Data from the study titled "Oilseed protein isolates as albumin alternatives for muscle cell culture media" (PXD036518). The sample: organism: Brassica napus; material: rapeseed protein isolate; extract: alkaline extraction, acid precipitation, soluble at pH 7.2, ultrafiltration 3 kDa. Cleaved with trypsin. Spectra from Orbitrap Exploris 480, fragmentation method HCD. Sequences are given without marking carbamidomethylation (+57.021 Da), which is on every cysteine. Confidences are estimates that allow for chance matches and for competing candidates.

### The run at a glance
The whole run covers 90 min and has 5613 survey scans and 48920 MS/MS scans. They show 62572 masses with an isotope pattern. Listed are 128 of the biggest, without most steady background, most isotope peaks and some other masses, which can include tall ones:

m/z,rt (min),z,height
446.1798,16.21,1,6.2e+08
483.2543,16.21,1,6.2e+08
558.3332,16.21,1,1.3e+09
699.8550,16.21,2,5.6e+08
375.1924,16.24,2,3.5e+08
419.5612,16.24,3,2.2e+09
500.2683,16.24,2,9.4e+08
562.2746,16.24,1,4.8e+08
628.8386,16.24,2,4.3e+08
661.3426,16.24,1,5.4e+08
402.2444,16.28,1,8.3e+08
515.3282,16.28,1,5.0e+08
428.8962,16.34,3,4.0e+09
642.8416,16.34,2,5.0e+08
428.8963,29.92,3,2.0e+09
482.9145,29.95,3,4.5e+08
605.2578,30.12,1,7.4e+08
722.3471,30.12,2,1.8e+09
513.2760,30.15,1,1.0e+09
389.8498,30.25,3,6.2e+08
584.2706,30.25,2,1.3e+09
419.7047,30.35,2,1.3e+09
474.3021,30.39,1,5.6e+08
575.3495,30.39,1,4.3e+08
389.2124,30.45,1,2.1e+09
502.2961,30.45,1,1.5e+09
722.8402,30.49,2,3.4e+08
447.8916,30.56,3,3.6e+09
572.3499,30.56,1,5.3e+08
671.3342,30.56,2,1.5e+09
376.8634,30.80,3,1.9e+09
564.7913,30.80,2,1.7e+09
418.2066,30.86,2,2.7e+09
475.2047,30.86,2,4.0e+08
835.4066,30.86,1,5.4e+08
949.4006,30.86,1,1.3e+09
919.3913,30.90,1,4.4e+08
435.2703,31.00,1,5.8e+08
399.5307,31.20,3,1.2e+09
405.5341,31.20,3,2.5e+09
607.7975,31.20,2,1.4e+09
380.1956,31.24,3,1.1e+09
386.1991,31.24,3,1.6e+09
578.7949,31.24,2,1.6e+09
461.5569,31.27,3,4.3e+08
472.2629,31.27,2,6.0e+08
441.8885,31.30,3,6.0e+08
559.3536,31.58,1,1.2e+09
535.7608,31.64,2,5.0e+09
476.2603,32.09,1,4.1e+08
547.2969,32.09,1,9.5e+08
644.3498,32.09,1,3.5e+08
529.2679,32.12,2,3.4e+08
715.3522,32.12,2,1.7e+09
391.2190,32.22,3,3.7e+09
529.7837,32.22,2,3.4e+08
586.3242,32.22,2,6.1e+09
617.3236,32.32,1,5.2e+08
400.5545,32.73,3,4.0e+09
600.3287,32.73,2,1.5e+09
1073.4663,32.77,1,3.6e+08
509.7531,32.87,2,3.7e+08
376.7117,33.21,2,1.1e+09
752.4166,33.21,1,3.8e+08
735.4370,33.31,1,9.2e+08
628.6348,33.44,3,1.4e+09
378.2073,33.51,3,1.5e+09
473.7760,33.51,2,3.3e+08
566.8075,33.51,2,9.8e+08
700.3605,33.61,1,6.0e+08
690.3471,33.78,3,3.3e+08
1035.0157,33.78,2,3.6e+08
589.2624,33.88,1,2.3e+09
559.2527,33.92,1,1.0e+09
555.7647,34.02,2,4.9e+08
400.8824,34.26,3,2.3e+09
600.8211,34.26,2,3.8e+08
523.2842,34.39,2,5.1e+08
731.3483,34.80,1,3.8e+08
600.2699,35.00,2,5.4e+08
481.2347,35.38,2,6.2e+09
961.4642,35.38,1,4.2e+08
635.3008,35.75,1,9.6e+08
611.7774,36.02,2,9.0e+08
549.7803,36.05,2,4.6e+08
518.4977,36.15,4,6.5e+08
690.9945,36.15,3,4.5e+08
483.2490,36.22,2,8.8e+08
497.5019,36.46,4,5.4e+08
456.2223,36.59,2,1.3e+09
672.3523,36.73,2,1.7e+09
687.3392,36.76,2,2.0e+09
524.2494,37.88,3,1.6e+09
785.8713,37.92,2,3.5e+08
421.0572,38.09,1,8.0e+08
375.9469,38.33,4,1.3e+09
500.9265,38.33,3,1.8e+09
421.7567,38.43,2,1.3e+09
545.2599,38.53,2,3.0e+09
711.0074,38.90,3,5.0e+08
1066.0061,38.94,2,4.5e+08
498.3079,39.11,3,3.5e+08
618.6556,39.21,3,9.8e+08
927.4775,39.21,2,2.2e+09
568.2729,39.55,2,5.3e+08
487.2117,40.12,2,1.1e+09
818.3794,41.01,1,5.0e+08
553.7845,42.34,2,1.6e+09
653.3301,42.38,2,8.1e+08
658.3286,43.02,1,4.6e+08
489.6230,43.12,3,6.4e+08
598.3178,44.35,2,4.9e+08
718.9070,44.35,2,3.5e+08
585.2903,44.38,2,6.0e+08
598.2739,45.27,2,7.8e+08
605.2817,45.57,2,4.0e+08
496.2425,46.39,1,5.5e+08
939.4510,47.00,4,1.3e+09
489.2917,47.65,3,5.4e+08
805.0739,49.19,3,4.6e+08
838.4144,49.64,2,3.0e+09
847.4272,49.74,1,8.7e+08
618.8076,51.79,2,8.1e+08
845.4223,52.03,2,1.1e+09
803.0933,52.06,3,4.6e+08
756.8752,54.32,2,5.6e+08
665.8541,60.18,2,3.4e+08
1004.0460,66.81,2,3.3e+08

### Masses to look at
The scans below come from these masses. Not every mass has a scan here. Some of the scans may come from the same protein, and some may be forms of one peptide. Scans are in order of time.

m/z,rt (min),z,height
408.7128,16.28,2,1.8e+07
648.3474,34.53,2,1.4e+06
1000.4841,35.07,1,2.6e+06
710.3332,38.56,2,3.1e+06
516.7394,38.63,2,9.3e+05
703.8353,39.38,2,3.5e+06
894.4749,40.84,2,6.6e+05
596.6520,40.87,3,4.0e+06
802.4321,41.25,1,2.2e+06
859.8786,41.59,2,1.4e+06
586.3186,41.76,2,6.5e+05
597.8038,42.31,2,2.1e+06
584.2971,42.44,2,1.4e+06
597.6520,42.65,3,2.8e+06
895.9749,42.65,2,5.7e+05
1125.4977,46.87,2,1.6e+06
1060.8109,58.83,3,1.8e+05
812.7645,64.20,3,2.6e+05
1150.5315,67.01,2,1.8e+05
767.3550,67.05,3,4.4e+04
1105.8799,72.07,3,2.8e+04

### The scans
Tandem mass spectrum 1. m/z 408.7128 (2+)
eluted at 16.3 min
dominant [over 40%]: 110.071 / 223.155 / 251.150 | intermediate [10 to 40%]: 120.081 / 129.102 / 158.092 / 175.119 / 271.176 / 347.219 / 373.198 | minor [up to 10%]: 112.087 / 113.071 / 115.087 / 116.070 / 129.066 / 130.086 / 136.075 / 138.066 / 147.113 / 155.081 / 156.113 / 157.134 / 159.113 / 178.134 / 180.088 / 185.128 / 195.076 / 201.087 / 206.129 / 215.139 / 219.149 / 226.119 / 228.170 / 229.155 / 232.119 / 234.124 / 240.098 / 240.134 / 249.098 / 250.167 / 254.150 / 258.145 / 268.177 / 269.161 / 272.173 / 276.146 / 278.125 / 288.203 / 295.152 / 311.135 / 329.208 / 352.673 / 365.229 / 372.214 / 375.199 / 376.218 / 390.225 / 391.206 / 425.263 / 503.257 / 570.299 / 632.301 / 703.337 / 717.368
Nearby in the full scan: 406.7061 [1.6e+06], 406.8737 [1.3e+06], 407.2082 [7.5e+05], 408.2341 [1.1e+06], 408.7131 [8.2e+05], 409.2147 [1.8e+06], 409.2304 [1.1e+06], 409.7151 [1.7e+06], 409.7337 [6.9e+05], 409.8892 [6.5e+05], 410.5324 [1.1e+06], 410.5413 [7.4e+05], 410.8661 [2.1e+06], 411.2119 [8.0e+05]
Potential peptides:
  LAEQAER, 0.80
Interpreted peaks:
R-NH3 immonium: 112.087
a2: 157.134
y1-NH3: 158.092
y1: 175.119
b2: 185.128
y3: 375.199
y4: 503.257
y5: 632.301
y6: 703.337

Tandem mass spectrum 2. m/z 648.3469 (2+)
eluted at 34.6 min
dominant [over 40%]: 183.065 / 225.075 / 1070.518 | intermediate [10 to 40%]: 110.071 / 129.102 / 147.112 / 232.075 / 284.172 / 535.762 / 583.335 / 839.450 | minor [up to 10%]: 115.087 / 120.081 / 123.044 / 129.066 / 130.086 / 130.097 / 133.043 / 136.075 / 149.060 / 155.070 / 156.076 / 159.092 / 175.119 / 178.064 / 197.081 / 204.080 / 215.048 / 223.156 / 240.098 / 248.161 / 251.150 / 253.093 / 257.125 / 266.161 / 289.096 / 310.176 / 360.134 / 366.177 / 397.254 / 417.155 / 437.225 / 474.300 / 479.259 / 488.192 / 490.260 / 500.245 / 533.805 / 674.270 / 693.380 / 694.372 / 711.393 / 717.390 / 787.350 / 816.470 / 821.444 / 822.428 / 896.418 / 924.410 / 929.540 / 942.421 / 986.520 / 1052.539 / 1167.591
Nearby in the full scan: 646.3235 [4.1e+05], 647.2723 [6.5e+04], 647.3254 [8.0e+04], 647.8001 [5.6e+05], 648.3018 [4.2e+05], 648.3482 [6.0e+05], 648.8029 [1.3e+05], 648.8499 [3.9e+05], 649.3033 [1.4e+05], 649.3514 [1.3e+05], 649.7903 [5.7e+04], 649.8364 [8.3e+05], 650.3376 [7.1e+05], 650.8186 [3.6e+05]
Potential peptides:
  KDAAESTLVAYK, 0.35
Interpreted peaks:
y1-H2O: 129.102
y1-NH3: 130.086
Y immonium: 136.075
y1: 147.112
y2: 310.176
b10: 986.520
y11: 1167.591
Likely co-fragmented peptide: LDHLVNNAGITK (2+, m/z 647.86): y2 248.161, b3 366.177, b4 479.259, y7 717.390, y9 929.540

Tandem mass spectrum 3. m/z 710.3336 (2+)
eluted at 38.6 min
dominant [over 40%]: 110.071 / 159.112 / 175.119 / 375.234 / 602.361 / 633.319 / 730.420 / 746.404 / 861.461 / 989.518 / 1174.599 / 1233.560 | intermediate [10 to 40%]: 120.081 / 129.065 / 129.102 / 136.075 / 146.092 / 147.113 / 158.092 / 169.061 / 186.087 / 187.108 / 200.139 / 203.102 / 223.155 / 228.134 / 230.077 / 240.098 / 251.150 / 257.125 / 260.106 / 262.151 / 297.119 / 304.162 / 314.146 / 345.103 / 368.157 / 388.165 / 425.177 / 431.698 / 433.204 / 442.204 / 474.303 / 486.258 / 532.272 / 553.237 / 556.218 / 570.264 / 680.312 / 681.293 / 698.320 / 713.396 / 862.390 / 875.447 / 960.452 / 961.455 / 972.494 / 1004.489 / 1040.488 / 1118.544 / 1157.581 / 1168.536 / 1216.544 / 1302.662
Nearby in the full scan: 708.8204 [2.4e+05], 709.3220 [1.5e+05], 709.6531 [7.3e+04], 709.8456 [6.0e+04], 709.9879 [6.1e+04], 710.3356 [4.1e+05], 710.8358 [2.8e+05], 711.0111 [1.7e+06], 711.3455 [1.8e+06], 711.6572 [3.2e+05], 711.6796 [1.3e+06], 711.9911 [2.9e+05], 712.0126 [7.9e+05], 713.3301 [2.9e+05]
Potential peptides:
  SVDNEELTVEER, 0.99
Interpreted peaks:
y1-NH3: 158.092
a2: 159.112
y1: 175.119
b2: 187.108
y2: 304.162
y3: 433.204
y4: 532.272
y5: 633.319
y6: 746.404
y7: 875.447
y8: 1004.489
y10: 1233.560
Likely co-fragmented peptide: QQQGQQMQGQQMQQVISR (3+, m/z 711.01): b2 257.125, y2 262.151, y3 375.234, b4 442.204, y4 474.303, b5 570.264, y5 602.361, b6 698.320, y6 730.420, y7 861.461, y8 989.518, y10 1174.599, y11 1302.662

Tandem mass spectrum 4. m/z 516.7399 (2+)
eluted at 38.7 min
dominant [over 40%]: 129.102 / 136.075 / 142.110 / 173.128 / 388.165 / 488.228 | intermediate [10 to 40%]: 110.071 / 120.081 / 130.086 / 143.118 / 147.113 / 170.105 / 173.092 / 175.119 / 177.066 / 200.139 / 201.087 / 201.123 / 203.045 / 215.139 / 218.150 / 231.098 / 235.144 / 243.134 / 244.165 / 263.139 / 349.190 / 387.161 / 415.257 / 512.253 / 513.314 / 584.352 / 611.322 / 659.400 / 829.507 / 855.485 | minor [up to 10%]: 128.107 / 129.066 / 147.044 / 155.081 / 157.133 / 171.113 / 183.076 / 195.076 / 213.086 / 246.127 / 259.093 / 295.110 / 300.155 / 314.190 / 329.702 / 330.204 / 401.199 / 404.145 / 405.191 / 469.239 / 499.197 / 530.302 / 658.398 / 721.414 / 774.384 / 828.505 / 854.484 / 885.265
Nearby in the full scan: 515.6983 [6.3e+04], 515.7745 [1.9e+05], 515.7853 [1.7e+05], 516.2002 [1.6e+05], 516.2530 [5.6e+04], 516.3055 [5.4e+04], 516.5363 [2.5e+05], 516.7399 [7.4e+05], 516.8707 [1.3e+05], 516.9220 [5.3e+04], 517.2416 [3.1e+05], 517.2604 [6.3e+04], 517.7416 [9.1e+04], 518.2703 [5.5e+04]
Potential peptides:
  EEYVYMAK, 0.98
Interpreted peaks:
y1-H2O: 129.102
y1-NH3: 130.086
Y immonium: 136.075
y1: 147.113
y2-H2O: 200.139
y2-NH3: 201.123
y2: 218.150
a2: 231.098
b2: 259.093
y3: 349.190
b3-H2O: 404.145
y4: 512.253
y5: 611.322
y6: 774.384

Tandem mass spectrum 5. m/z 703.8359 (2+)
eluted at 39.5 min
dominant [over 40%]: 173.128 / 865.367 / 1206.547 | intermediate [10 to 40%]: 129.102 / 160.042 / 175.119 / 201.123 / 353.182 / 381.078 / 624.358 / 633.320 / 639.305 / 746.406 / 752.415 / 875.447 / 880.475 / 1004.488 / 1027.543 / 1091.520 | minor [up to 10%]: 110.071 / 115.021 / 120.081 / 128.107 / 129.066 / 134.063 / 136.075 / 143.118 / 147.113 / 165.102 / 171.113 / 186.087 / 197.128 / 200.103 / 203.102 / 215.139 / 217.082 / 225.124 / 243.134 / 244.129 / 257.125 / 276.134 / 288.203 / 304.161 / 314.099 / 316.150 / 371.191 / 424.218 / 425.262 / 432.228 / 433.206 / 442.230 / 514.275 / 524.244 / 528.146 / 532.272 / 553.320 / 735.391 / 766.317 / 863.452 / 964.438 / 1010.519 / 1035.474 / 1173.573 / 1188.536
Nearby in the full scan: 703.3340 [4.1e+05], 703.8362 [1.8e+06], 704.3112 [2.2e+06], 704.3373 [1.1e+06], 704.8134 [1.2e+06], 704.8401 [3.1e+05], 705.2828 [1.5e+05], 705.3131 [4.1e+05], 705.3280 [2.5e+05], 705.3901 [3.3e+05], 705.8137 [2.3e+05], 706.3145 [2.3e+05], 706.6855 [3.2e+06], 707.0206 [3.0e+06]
Potential peptides:
  TVDSEELTVEER, 0.99
Interpreted peaks:
a2: 173.128
y1: 175.119
int(LT-H2O): 197.128
b2: 201.123
int(LT): 215.139
int(SE): 217.082
int(EL-H2O): 225.124
int(EL): 243.134
y2: 304.161
b3: 316.150
y3: 433.206
y4: 532.272
y5: 633.320
y6: 746.406
y7: 875.447
y8: 1004.488
y9: 1091.520
y10-H2O: 1188.536
y10: 1206.547

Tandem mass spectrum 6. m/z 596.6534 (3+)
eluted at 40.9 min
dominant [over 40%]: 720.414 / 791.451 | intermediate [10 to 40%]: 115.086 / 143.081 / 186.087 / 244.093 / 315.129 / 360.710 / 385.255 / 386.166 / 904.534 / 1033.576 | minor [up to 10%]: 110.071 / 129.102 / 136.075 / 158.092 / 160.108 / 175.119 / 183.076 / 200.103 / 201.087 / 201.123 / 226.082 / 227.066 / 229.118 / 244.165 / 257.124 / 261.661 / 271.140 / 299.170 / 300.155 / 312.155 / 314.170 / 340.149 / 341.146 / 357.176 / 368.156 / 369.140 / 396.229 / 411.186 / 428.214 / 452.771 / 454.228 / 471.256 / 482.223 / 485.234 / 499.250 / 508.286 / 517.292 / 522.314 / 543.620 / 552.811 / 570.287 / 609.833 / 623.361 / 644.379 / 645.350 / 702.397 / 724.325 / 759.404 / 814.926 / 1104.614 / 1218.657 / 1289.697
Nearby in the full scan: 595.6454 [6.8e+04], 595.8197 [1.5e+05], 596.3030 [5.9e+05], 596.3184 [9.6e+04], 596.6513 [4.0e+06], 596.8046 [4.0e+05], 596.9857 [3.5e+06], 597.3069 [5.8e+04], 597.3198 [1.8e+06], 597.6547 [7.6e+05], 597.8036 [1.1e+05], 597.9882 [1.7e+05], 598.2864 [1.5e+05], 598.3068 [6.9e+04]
Potential peptides:
  AAQDIANAELAPTHPIR, 0.99
Interpreted peaks:
H immonium: 110.071
a2: 115.086
b2: 143.081
y1-NH3: 158.092
y1: 175.119
int(AE-H2O): 183.076
int(AN): 186.087
int(AQ): 200.103
int(AE): 201.087
int(DI-CO): 201.123
int(DI): 229.118
int(QD): 244.093
int(ANA): 257.124
y4++: 261.661
b3: 271.140
int(IAN): 299.170
int(DIA): 300.155
int(AEL): 314.170
int(AQD): 315.129
int(QDI): 357.176
y6++: 360.710
b4-H2O: 368.156
b4-NH3: 369.140
y3: 385.255
b4: 386.166
y7++: 396.229
int(AQDI): 428.214
y8++: 452.771
a5: 471.256
b5-NH3: 482.223
b5: 499.250
y9-H2O++: 508.286
y9++: 517.292
y4: 522.314
y10++: 552.811
b6: 570.287
y11++: 609.833
y5: 623.361
y12++: 645.350
y6-H2O: 702.397
y6: 720.414
y14++: 759.404
y7: 791.451
y15-NH3++: 814.926
y8: 904.534
y9: 1033.576
y10: 1104.614
y11: 1218.657
y12: 1289.697

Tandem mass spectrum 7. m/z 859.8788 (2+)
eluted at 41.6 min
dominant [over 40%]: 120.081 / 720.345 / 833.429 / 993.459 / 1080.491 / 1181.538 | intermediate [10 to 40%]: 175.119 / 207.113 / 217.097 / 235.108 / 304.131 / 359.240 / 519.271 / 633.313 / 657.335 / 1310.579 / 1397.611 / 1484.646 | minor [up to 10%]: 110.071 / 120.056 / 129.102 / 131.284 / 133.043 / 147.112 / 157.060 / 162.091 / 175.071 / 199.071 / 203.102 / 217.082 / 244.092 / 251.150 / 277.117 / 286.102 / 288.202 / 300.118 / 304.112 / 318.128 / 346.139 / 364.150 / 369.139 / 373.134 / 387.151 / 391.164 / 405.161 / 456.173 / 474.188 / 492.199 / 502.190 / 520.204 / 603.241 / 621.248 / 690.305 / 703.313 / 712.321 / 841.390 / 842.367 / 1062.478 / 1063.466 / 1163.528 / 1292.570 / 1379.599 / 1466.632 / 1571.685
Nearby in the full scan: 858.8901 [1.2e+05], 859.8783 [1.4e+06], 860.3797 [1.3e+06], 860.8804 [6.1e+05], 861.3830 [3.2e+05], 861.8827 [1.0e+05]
Potential peptides:
  FSSSETSCLSNCALR, 0.99
Interpreted peaks:
F immonium: 120.081
C(cam) immonium: 133.043
int(SS-H2O): 157.060
int(SS): 175.071
y1: 175.119
int(SE-H2O): 199.071
a2: 207.113
int(SE): 217.082
b2-H2O: 217.097
b2: 235.108
int(SSE-H2O): 286.102
y2: 288.202
int(SET-H2O): 300.118
int(SSE): 304.112
b3-H2O: 304.131
int(SET): 318.128
y3: 359.240
b4-H2O: 391.164
int(SSET): 405.161
y4: 519.271
b5-H2O: 520.204
b6-H2O: 621.248
y5: 633.313
y12-H2O++: 690.305
y6-NH3: 703.313
y6: 720.345
y7: 833.429
y8: 993.459
y9-H2O: 1062.478
y9-NH3: 1063.466
y9: 1080.491
y10-H2O: 1163.528
y10: 1181.538
y11-H2O: 1292.570
y11: 1310.579
y12-H2O: 1379.599
y12: 1397.611
y13-H2O: 1466.632
y13: 1484.646
y14: 1571.685

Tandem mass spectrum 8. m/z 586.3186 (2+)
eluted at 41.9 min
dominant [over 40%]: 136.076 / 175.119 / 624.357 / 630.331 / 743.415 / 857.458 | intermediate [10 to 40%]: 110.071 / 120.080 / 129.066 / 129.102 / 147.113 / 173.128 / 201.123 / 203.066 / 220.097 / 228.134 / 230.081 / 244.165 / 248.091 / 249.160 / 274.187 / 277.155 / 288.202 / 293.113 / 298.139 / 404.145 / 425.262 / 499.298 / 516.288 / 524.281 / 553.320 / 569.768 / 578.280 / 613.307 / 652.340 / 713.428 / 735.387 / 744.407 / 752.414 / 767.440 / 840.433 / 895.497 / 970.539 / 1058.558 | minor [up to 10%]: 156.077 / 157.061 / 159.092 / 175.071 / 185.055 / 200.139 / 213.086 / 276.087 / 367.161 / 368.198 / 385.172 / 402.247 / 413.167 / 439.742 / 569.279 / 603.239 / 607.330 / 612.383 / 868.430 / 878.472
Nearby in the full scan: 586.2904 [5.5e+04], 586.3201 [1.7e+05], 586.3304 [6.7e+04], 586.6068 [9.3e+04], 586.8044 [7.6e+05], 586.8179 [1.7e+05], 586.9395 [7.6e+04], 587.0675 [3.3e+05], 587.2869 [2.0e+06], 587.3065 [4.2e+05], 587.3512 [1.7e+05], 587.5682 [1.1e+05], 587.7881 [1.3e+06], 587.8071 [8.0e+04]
Potential peptides:
  EETVTLGPAVR, 0.85
  KQRENNNLR, 0.10
Interpreted peaks for the leading candidate:
y1: 175.119
y2: 274.187
y5: 499.298
y6: 612.383
y7: 713.428
Likely co-fragmented peptide: DSLNLNNQVR (2+, m/z 586.80): b2 203.066, y3 402.247, y4 516.288, y5 630.331, y6 743.415, y7 857.458, y8 970.539

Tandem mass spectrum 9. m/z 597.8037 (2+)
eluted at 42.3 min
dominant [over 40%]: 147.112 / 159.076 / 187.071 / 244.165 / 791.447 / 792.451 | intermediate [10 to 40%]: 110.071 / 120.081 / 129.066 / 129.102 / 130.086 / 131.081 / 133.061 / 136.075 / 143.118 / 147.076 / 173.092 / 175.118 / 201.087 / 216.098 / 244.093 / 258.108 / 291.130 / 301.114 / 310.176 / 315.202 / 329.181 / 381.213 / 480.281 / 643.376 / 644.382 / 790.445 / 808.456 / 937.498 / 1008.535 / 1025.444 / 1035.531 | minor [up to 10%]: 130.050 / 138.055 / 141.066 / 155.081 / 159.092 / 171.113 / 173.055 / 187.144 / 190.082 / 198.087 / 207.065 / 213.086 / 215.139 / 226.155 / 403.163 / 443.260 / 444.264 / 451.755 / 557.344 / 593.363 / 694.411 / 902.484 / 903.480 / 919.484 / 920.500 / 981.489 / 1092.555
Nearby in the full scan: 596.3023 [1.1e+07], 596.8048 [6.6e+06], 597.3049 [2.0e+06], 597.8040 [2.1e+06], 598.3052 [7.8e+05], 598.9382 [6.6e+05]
Potential peptides:
  DAAENTLVAYK, 0.99
Interpreted peaks:
y1-H2O: 129.102
y1-NH3: 130.086
Y immonium: 136.075
y1: 147.112
a2: 159.076
b2: 187.071
b3: 258.108
y2: 310.176
int(NTL): 329.181
y3: 381.213
y4: 480.281
y5: 593.363
y6: 694.411
y7-H2O: 790.445
y7: 808.456
y8-H2O: 919.484
y8: 937.498
y9: 1008.535

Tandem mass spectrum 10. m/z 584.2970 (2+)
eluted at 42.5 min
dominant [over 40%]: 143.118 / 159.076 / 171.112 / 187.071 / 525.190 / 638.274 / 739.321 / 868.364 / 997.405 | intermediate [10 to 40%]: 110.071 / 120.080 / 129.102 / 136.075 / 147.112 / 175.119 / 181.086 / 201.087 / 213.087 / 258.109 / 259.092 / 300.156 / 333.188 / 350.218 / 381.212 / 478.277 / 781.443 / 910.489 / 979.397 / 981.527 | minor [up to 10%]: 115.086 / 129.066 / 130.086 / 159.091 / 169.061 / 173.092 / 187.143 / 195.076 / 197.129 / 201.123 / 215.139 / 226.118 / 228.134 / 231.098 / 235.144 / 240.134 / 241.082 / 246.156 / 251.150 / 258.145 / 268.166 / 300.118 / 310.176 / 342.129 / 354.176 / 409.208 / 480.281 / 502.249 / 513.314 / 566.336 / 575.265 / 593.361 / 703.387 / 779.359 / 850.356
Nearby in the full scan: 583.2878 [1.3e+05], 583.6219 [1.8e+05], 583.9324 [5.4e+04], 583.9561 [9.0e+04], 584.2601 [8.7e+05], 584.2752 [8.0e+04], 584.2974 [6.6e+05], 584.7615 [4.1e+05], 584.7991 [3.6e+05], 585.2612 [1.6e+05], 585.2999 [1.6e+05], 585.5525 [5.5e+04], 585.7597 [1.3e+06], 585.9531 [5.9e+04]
Potential peptides:
  DAAESTLVAYK, 0.99
Interpreted peaks:
y1-H2O: 129.102
y1-NH3: 130.086
Y immonium: 136.075
y1: 147.112
a2: 159.076
b2-H2O: 169.061
b2: 187.071
b3: 258.109
y2: 310.176
y3: 381.212
y4: 480.281
y5: 593.361
y7: 781.443
y8: 910.489
y9: 981.527

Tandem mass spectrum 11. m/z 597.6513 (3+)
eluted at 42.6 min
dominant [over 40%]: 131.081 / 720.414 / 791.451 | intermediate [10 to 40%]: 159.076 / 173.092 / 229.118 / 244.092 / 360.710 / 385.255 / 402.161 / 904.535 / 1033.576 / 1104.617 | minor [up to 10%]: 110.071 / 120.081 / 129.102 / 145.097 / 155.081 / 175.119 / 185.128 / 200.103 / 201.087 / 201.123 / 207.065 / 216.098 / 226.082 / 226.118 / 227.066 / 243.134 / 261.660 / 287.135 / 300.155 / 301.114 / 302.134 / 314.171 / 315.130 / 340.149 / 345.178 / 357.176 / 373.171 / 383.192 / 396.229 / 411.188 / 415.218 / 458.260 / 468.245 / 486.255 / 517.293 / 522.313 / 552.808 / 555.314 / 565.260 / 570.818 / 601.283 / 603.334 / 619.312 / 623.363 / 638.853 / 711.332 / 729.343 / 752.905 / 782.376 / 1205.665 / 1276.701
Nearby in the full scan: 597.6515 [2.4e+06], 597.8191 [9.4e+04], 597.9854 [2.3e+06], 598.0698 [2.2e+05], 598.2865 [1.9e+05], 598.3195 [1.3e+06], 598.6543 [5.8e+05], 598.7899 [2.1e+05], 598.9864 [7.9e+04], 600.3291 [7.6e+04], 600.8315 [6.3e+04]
Potential peptides:
  SAQDIATAELAPTHPIR, 0.99
Interpreted peaks:
H immonium: 110.071
a2: 131.081
int(AT-CO): 145.097
int(AT-H2O): 155.081
b2: 159.076
int(AT): 173.092
y1: 175.119
int(IA): 185.128
int(AQ): 200.103
int(AE): 201.087
int(DI-CO): 201.123
int(QD-CO): 216.098
int(DI): 229.118
int(EL): 243.134
int(QD): 244.092
y4++: 261.660
b3: 287.135
int(DIA): 300.155
int(TAE): 302.134
int(AEL): 314.171
int(AQD): 315.130
int(QDI): 357.176
y6++: 360.710
int(ATAE): 373.171
y3: 385.255
y7++: 396.229
b4: 402.161
int(TAEL): 415.218
y9++: 517.293
y4: 522.313
y10++: 552.808
y11++: 603.334
y5: 623.363
y12++: 638.853
y6: 720.414
y14++: 752.905
y7: 791.451
y8: 904.535
y9: 1033.576
y10: 1104.617
y11: 1205.665
y12: 1276.701

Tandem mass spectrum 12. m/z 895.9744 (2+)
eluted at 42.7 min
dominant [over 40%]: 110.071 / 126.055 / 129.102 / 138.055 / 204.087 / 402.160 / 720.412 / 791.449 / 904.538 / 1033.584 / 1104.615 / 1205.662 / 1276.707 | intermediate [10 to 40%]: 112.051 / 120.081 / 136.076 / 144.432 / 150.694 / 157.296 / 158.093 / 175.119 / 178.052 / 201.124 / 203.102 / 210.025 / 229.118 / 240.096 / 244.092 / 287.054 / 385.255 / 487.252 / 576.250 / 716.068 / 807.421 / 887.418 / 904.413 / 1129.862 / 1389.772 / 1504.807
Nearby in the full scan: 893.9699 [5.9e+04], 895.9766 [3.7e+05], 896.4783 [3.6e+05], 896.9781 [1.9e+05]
Same neutral mass as scan 11, at another charge and at about the same time. The peaks in common include scan 11's y3, y6, y7, y8, y9, y10, y11 and y12.
Potential peptides:
  SAQDIATAELAPTHPIR, 0.99
Interpreted peaks:
H immonium: 110.071
y1-NH3: 158.093
y1: 175.119
int(DI-CO): 201.124
int(DI): 229.118
int(QD): 244.092
y3: 385.255
b4: 402.160
y6: 720.412
y7: 791.449
b9: 887.418
y8: 904.538
y9: 1033.584
y10: 1104.615
y11: 1205.662
y12: 1276.707
y13: 1389.772
y14: 1504.807

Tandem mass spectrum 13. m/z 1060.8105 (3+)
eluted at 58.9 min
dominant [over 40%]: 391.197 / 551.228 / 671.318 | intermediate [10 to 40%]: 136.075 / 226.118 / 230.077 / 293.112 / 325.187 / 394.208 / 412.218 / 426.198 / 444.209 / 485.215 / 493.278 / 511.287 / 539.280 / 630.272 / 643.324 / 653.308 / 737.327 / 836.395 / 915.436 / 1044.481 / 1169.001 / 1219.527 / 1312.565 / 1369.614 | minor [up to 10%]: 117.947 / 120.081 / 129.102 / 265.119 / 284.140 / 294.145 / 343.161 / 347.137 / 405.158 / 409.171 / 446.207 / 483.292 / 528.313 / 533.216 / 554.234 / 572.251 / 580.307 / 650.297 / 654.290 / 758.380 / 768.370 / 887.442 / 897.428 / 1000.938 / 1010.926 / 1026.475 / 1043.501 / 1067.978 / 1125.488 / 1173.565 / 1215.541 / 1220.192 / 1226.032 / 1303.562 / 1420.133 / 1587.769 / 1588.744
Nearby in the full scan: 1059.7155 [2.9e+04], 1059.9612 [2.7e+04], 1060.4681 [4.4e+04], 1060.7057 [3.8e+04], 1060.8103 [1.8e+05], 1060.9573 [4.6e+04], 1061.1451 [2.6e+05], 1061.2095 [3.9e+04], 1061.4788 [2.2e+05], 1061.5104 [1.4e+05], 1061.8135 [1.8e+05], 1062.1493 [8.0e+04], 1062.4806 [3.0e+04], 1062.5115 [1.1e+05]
Potential peptides:
  DNLTLWTSDMTDEAGDEIKEASKPEGGAAE, 0.90
Interpreted peaks:
b2: 230.077
b3: 343.161
int(KPEG): 412.218
b4-H2O: 426.198
b4: 444.209
y6: 533.216
b5-H2O: 539.280
y7: 630.272
y21++: 1067.978
y22++: 1125.488
y23++: 1169.001
y12: 1173.565
y24++: 1219.527
y25-H2O++: 1303.562
y25++: 1312.565
y16: 1587.769

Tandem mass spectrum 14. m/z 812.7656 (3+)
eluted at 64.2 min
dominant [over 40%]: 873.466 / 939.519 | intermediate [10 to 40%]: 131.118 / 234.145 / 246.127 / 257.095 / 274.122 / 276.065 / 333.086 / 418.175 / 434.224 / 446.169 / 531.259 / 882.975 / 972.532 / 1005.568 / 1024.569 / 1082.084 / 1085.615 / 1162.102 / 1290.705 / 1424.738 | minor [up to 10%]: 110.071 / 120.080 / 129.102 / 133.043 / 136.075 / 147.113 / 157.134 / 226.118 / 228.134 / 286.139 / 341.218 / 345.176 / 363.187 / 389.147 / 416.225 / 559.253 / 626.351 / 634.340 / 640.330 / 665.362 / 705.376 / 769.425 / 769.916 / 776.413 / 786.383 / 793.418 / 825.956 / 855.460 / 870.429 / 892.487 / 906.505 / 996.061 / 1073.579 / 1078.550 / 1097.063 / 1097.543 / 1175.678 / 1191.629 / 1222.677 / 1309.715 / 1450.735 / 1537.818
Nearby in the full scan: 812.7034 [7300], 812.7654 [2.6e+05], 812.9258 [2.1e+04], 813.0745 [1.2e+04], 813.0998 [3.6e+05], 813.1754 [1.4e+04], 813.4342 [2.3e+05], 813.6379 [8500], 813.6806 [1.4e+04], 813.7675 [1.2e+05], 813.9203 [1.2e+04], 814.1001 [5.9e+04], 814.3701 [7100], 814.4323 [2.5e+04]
Potential peptides:
  ICDGILNLLDSHLVPAASLAESK, 0.99
Interpreted peaks:
H immonium: 110.071
y1-H2O: 129.102
C(cam) immonium: 133.043
y1: 147.113
int(LN): 228.134
y2: 234.145
a2: 246.127
b2: 274.122
int(CD): 276.065
int(DGI): 286.139
int(CDG): 333.086
int(ILN): 341.218
y3-H2O: 345.176
y3: 363.187
b3: 389.147
a4: 418.175
y4: 434.224
b4: 446.169
a5: 531.259
b5: 559.253
y6: 634.340
y7: 705.376
y8: 776.413
b7: 786.383
y16++: 825.956
y9-H2O: 855.460
y9: 873.466
y17++: 882.975
y18++: 939.519
y10: 972.532
y19++: 996.061
y20++: 1024.569
y21-NH3++: 1073.579
y21++: 1082.084
y11: 1085.615
y22++: 1162.102
y12: 1222.677
y13: 1309.715
y14: 1424.738
y15: 1537.818

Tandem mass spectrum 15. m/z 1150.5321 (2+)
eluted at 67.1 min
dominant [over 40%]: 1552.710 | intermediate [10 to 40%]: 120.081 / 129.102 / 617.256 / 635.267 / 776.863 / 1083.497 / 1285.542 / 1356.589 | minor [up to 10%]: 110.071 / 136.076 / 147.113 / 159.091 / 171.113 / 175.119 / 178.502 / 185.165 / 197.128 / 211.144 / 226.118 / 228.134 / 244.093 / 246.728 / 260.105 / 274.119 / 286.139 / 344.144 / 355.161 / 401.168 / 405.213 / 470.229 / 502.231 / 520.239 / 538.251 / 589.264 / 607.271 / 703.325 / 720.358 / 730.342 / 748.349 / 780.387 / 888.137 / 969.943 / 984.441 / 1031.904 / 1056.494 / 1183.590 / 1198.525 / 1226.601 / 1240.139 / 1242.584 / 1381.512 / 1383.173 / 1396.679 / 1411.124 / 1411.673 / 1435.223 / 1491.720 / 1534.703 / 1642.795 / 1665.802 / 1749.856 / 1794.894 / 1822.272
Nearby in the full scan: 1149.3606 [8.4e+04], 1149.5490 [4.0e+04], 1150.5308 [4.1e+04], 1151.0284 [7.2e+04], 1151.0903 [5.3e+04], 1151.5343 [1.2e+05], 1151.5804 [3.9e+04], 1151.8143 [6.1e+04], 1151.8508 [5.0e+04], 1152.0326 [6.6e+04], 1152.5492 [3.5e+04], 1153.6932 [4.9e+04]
Potential peptides:
  DDIGSFLPVASDSTDFEESLR, 0.99
Interpreted peaks:
F immonium: 120.081
int(IG): 171.113
y1: 175.119
int(PV): 197.128
int(LP): 211.144
int(DIG): 286.139
b3: 344.144
b4: 401.168
int(IGSF): 405.213
a6: 607.271
b6-H2O: 617.256
b6: 635.267
a7: 720.358
b7-H2O: 730.342
b7: 748.349
y14++: 776.863
y6: 780.387
y9: 1083.497
y10: 1198.525
y11: 1285.542
y12: 1356.589
y14-H2O: 1534.703
y14: 1552.710
y15: 1665.802

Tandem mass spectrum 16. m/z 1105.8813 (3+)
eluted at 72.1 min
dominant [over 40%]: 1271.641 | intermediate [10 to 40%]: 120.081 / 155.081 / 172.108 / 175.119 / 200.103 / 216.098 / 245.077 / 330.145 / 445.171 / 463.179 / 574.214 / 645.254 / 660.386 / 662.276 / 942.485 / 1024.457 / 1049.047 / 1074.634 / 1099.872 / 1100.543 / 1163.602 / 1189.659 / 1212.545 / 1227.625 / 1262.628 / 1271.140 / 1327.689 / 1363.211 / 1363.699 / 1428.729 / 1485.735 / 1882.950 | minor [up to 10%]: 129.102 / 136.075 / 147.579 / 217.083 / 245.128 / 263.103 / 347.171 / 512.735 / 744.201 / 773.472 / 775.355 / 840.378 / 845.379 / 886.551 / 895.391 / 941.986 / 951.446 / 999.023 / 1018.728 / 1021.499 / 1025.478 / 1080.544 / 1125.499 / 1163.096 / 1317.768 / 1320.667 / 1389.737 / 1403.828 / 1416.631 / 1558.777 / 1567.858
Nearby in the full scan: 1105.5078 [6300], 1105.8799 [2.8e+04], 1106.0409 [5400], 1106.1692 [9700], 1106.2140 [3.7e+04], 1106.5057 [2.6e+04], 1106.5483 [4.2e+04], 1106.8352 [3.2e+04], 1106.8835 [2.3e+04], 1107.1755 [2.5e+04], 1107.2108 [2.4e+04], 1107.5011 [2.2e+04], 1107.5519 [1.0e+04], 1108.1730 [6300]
Potential peptides:
  QAFDEAISELDTLGEESYKDSTLIMQLLR, 0.99
Interpreted peaks:
F immonium: 120.081
Y immonium: 136.075
a2: 172.108
y1: 175.119
b2: 200.103
int(SE): 217.083
int(DE): 245.077
int(FD): 263.103
b3-NH3: 330.145
b3: 347.171
b4-NH3: 445.171
int(AFDE): 463.179
b5-NH3: 574.214
b6-NH3: 645.254
y5: 660.386
b6: 662.276
y6: 773.472
b7: 775.355
b8-NH3: 845.379
y7: 886.551
y16++: 941.986
y16++ 13C: 942.485
y18++: 1049.047
y9: 1074.634
precursor-H2O+++: 1099.872
y20++: 1163.096
y20++ 13C: 1163.602
y10: 1189.659
y21++: 1227.625
y22-NH3++: 1262.628
y22++: 1271.140
y22++ 13C: 1271.641
y11: 1317.768
y23++: 1327.689
y24++: 1363.211
y27++: 1558.777
y13: 1567.858
y16: 1882.950

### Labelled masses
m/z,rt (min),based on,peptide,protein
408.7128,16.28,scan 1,LAEQAER (uncertain),"14-3-3 domain-containing protein (A0ABQ7ZYW7) (or a close relative), if the peptide is right"
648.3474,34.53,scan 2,KDAAESTLVAYK (only a guess),"14-3-3 domain-containing protein (A0ABQ7ZYW7), if the peptide is right"
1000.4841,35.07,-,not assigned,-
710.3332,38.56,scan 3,SVDNEELTVEER,a variant or close relative of 14-3-3 domain-containing protein (A0ABQ7ZYW7)
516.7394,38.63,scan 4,EEYVYMAK,a variant or close relative of 14-3-3 domain-containing protein (A0ABQ7ZYW7)
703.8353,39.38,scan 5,TVDSEELTVEER,14-3-3 domain-containing protein (A0ABQ7ZYW7)
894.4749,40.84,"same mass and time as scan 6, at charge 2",AAQDIANAELAPTHPIR,a variant or close relative of 14-3-3 domain-containing protein (A0ABQ7ZYW7)
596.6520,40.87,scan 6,AAQDIANAELAPTHPIR,a variant or close relative of 14-3-3 domain-containing protein (A0ABQ7ZYW7)
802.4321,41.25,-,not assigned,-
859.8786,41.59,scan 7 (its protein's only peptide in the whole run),FSSSETSCLSNCALR,Mitochondrial import inner membrane translocase subunit (A0ABQ8A9N1) (rests on one peptide)
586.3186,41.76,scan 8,EETVTLGPAVR,hypothetical protein (A0A816VNC6)
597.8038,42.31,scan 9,DAAENTLVAYK,a variant or close relative of 14-3-3 domain-containing protein (A0ABQ7ZYW7)
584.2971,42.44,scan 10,DAAESTLVAYK,14-3-3 domain-containing protein (A0ABQ7ZYW7)
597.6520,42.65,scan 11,SAQDIATAELAPTHPIR,14-3-3 domain-containing protein (A0ABQ7ZYW7)
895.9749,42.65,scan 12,SAQDIATAELAPTHPIR,14-3-3 domain-containing protein (A0ABQ7ZYW7)
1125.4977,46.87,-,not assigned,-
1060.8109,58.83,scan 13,DNLTLWTSDMTDEAGDEIKEASKPEGGAAE,14-3-3 domain-containing protein (A0ABQ7ZYW7)
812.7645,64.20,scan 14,ICDGILNLLDSHLVPAASLAESK,a variant or close relative of 14-3-3 domain-containing protein (A0ABQ7ZYW7)
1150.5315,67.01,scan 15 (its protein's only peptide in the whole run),DDIGSFLPVASDSTDFEESLR,hypothetical protein (A0A817BHU1) (rests on one peptide)
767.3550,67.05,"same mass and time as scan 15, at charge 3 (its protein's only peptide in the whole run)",DDIGSFLPVASDSTDFEESLR,hypothetical protein (A0A817BHU1) (rests on one peptide)
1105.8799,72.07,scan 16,QAFDEAISELDTLGEESYKDSTLIMQLLR,a variant or close relative of 14-3-3 domain-containing protein (A0ABQ7ZYW7)

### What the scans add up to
- Scans 3, 4, 5, 6, 9, 10, 11, 12, 13, 14 and 16: 10 peptides of 14-3-3 domain-containing protein (HID58_061546, A0ABQ7ZYW7) or of its close relatives. Scans 1 and 2 may belong here too.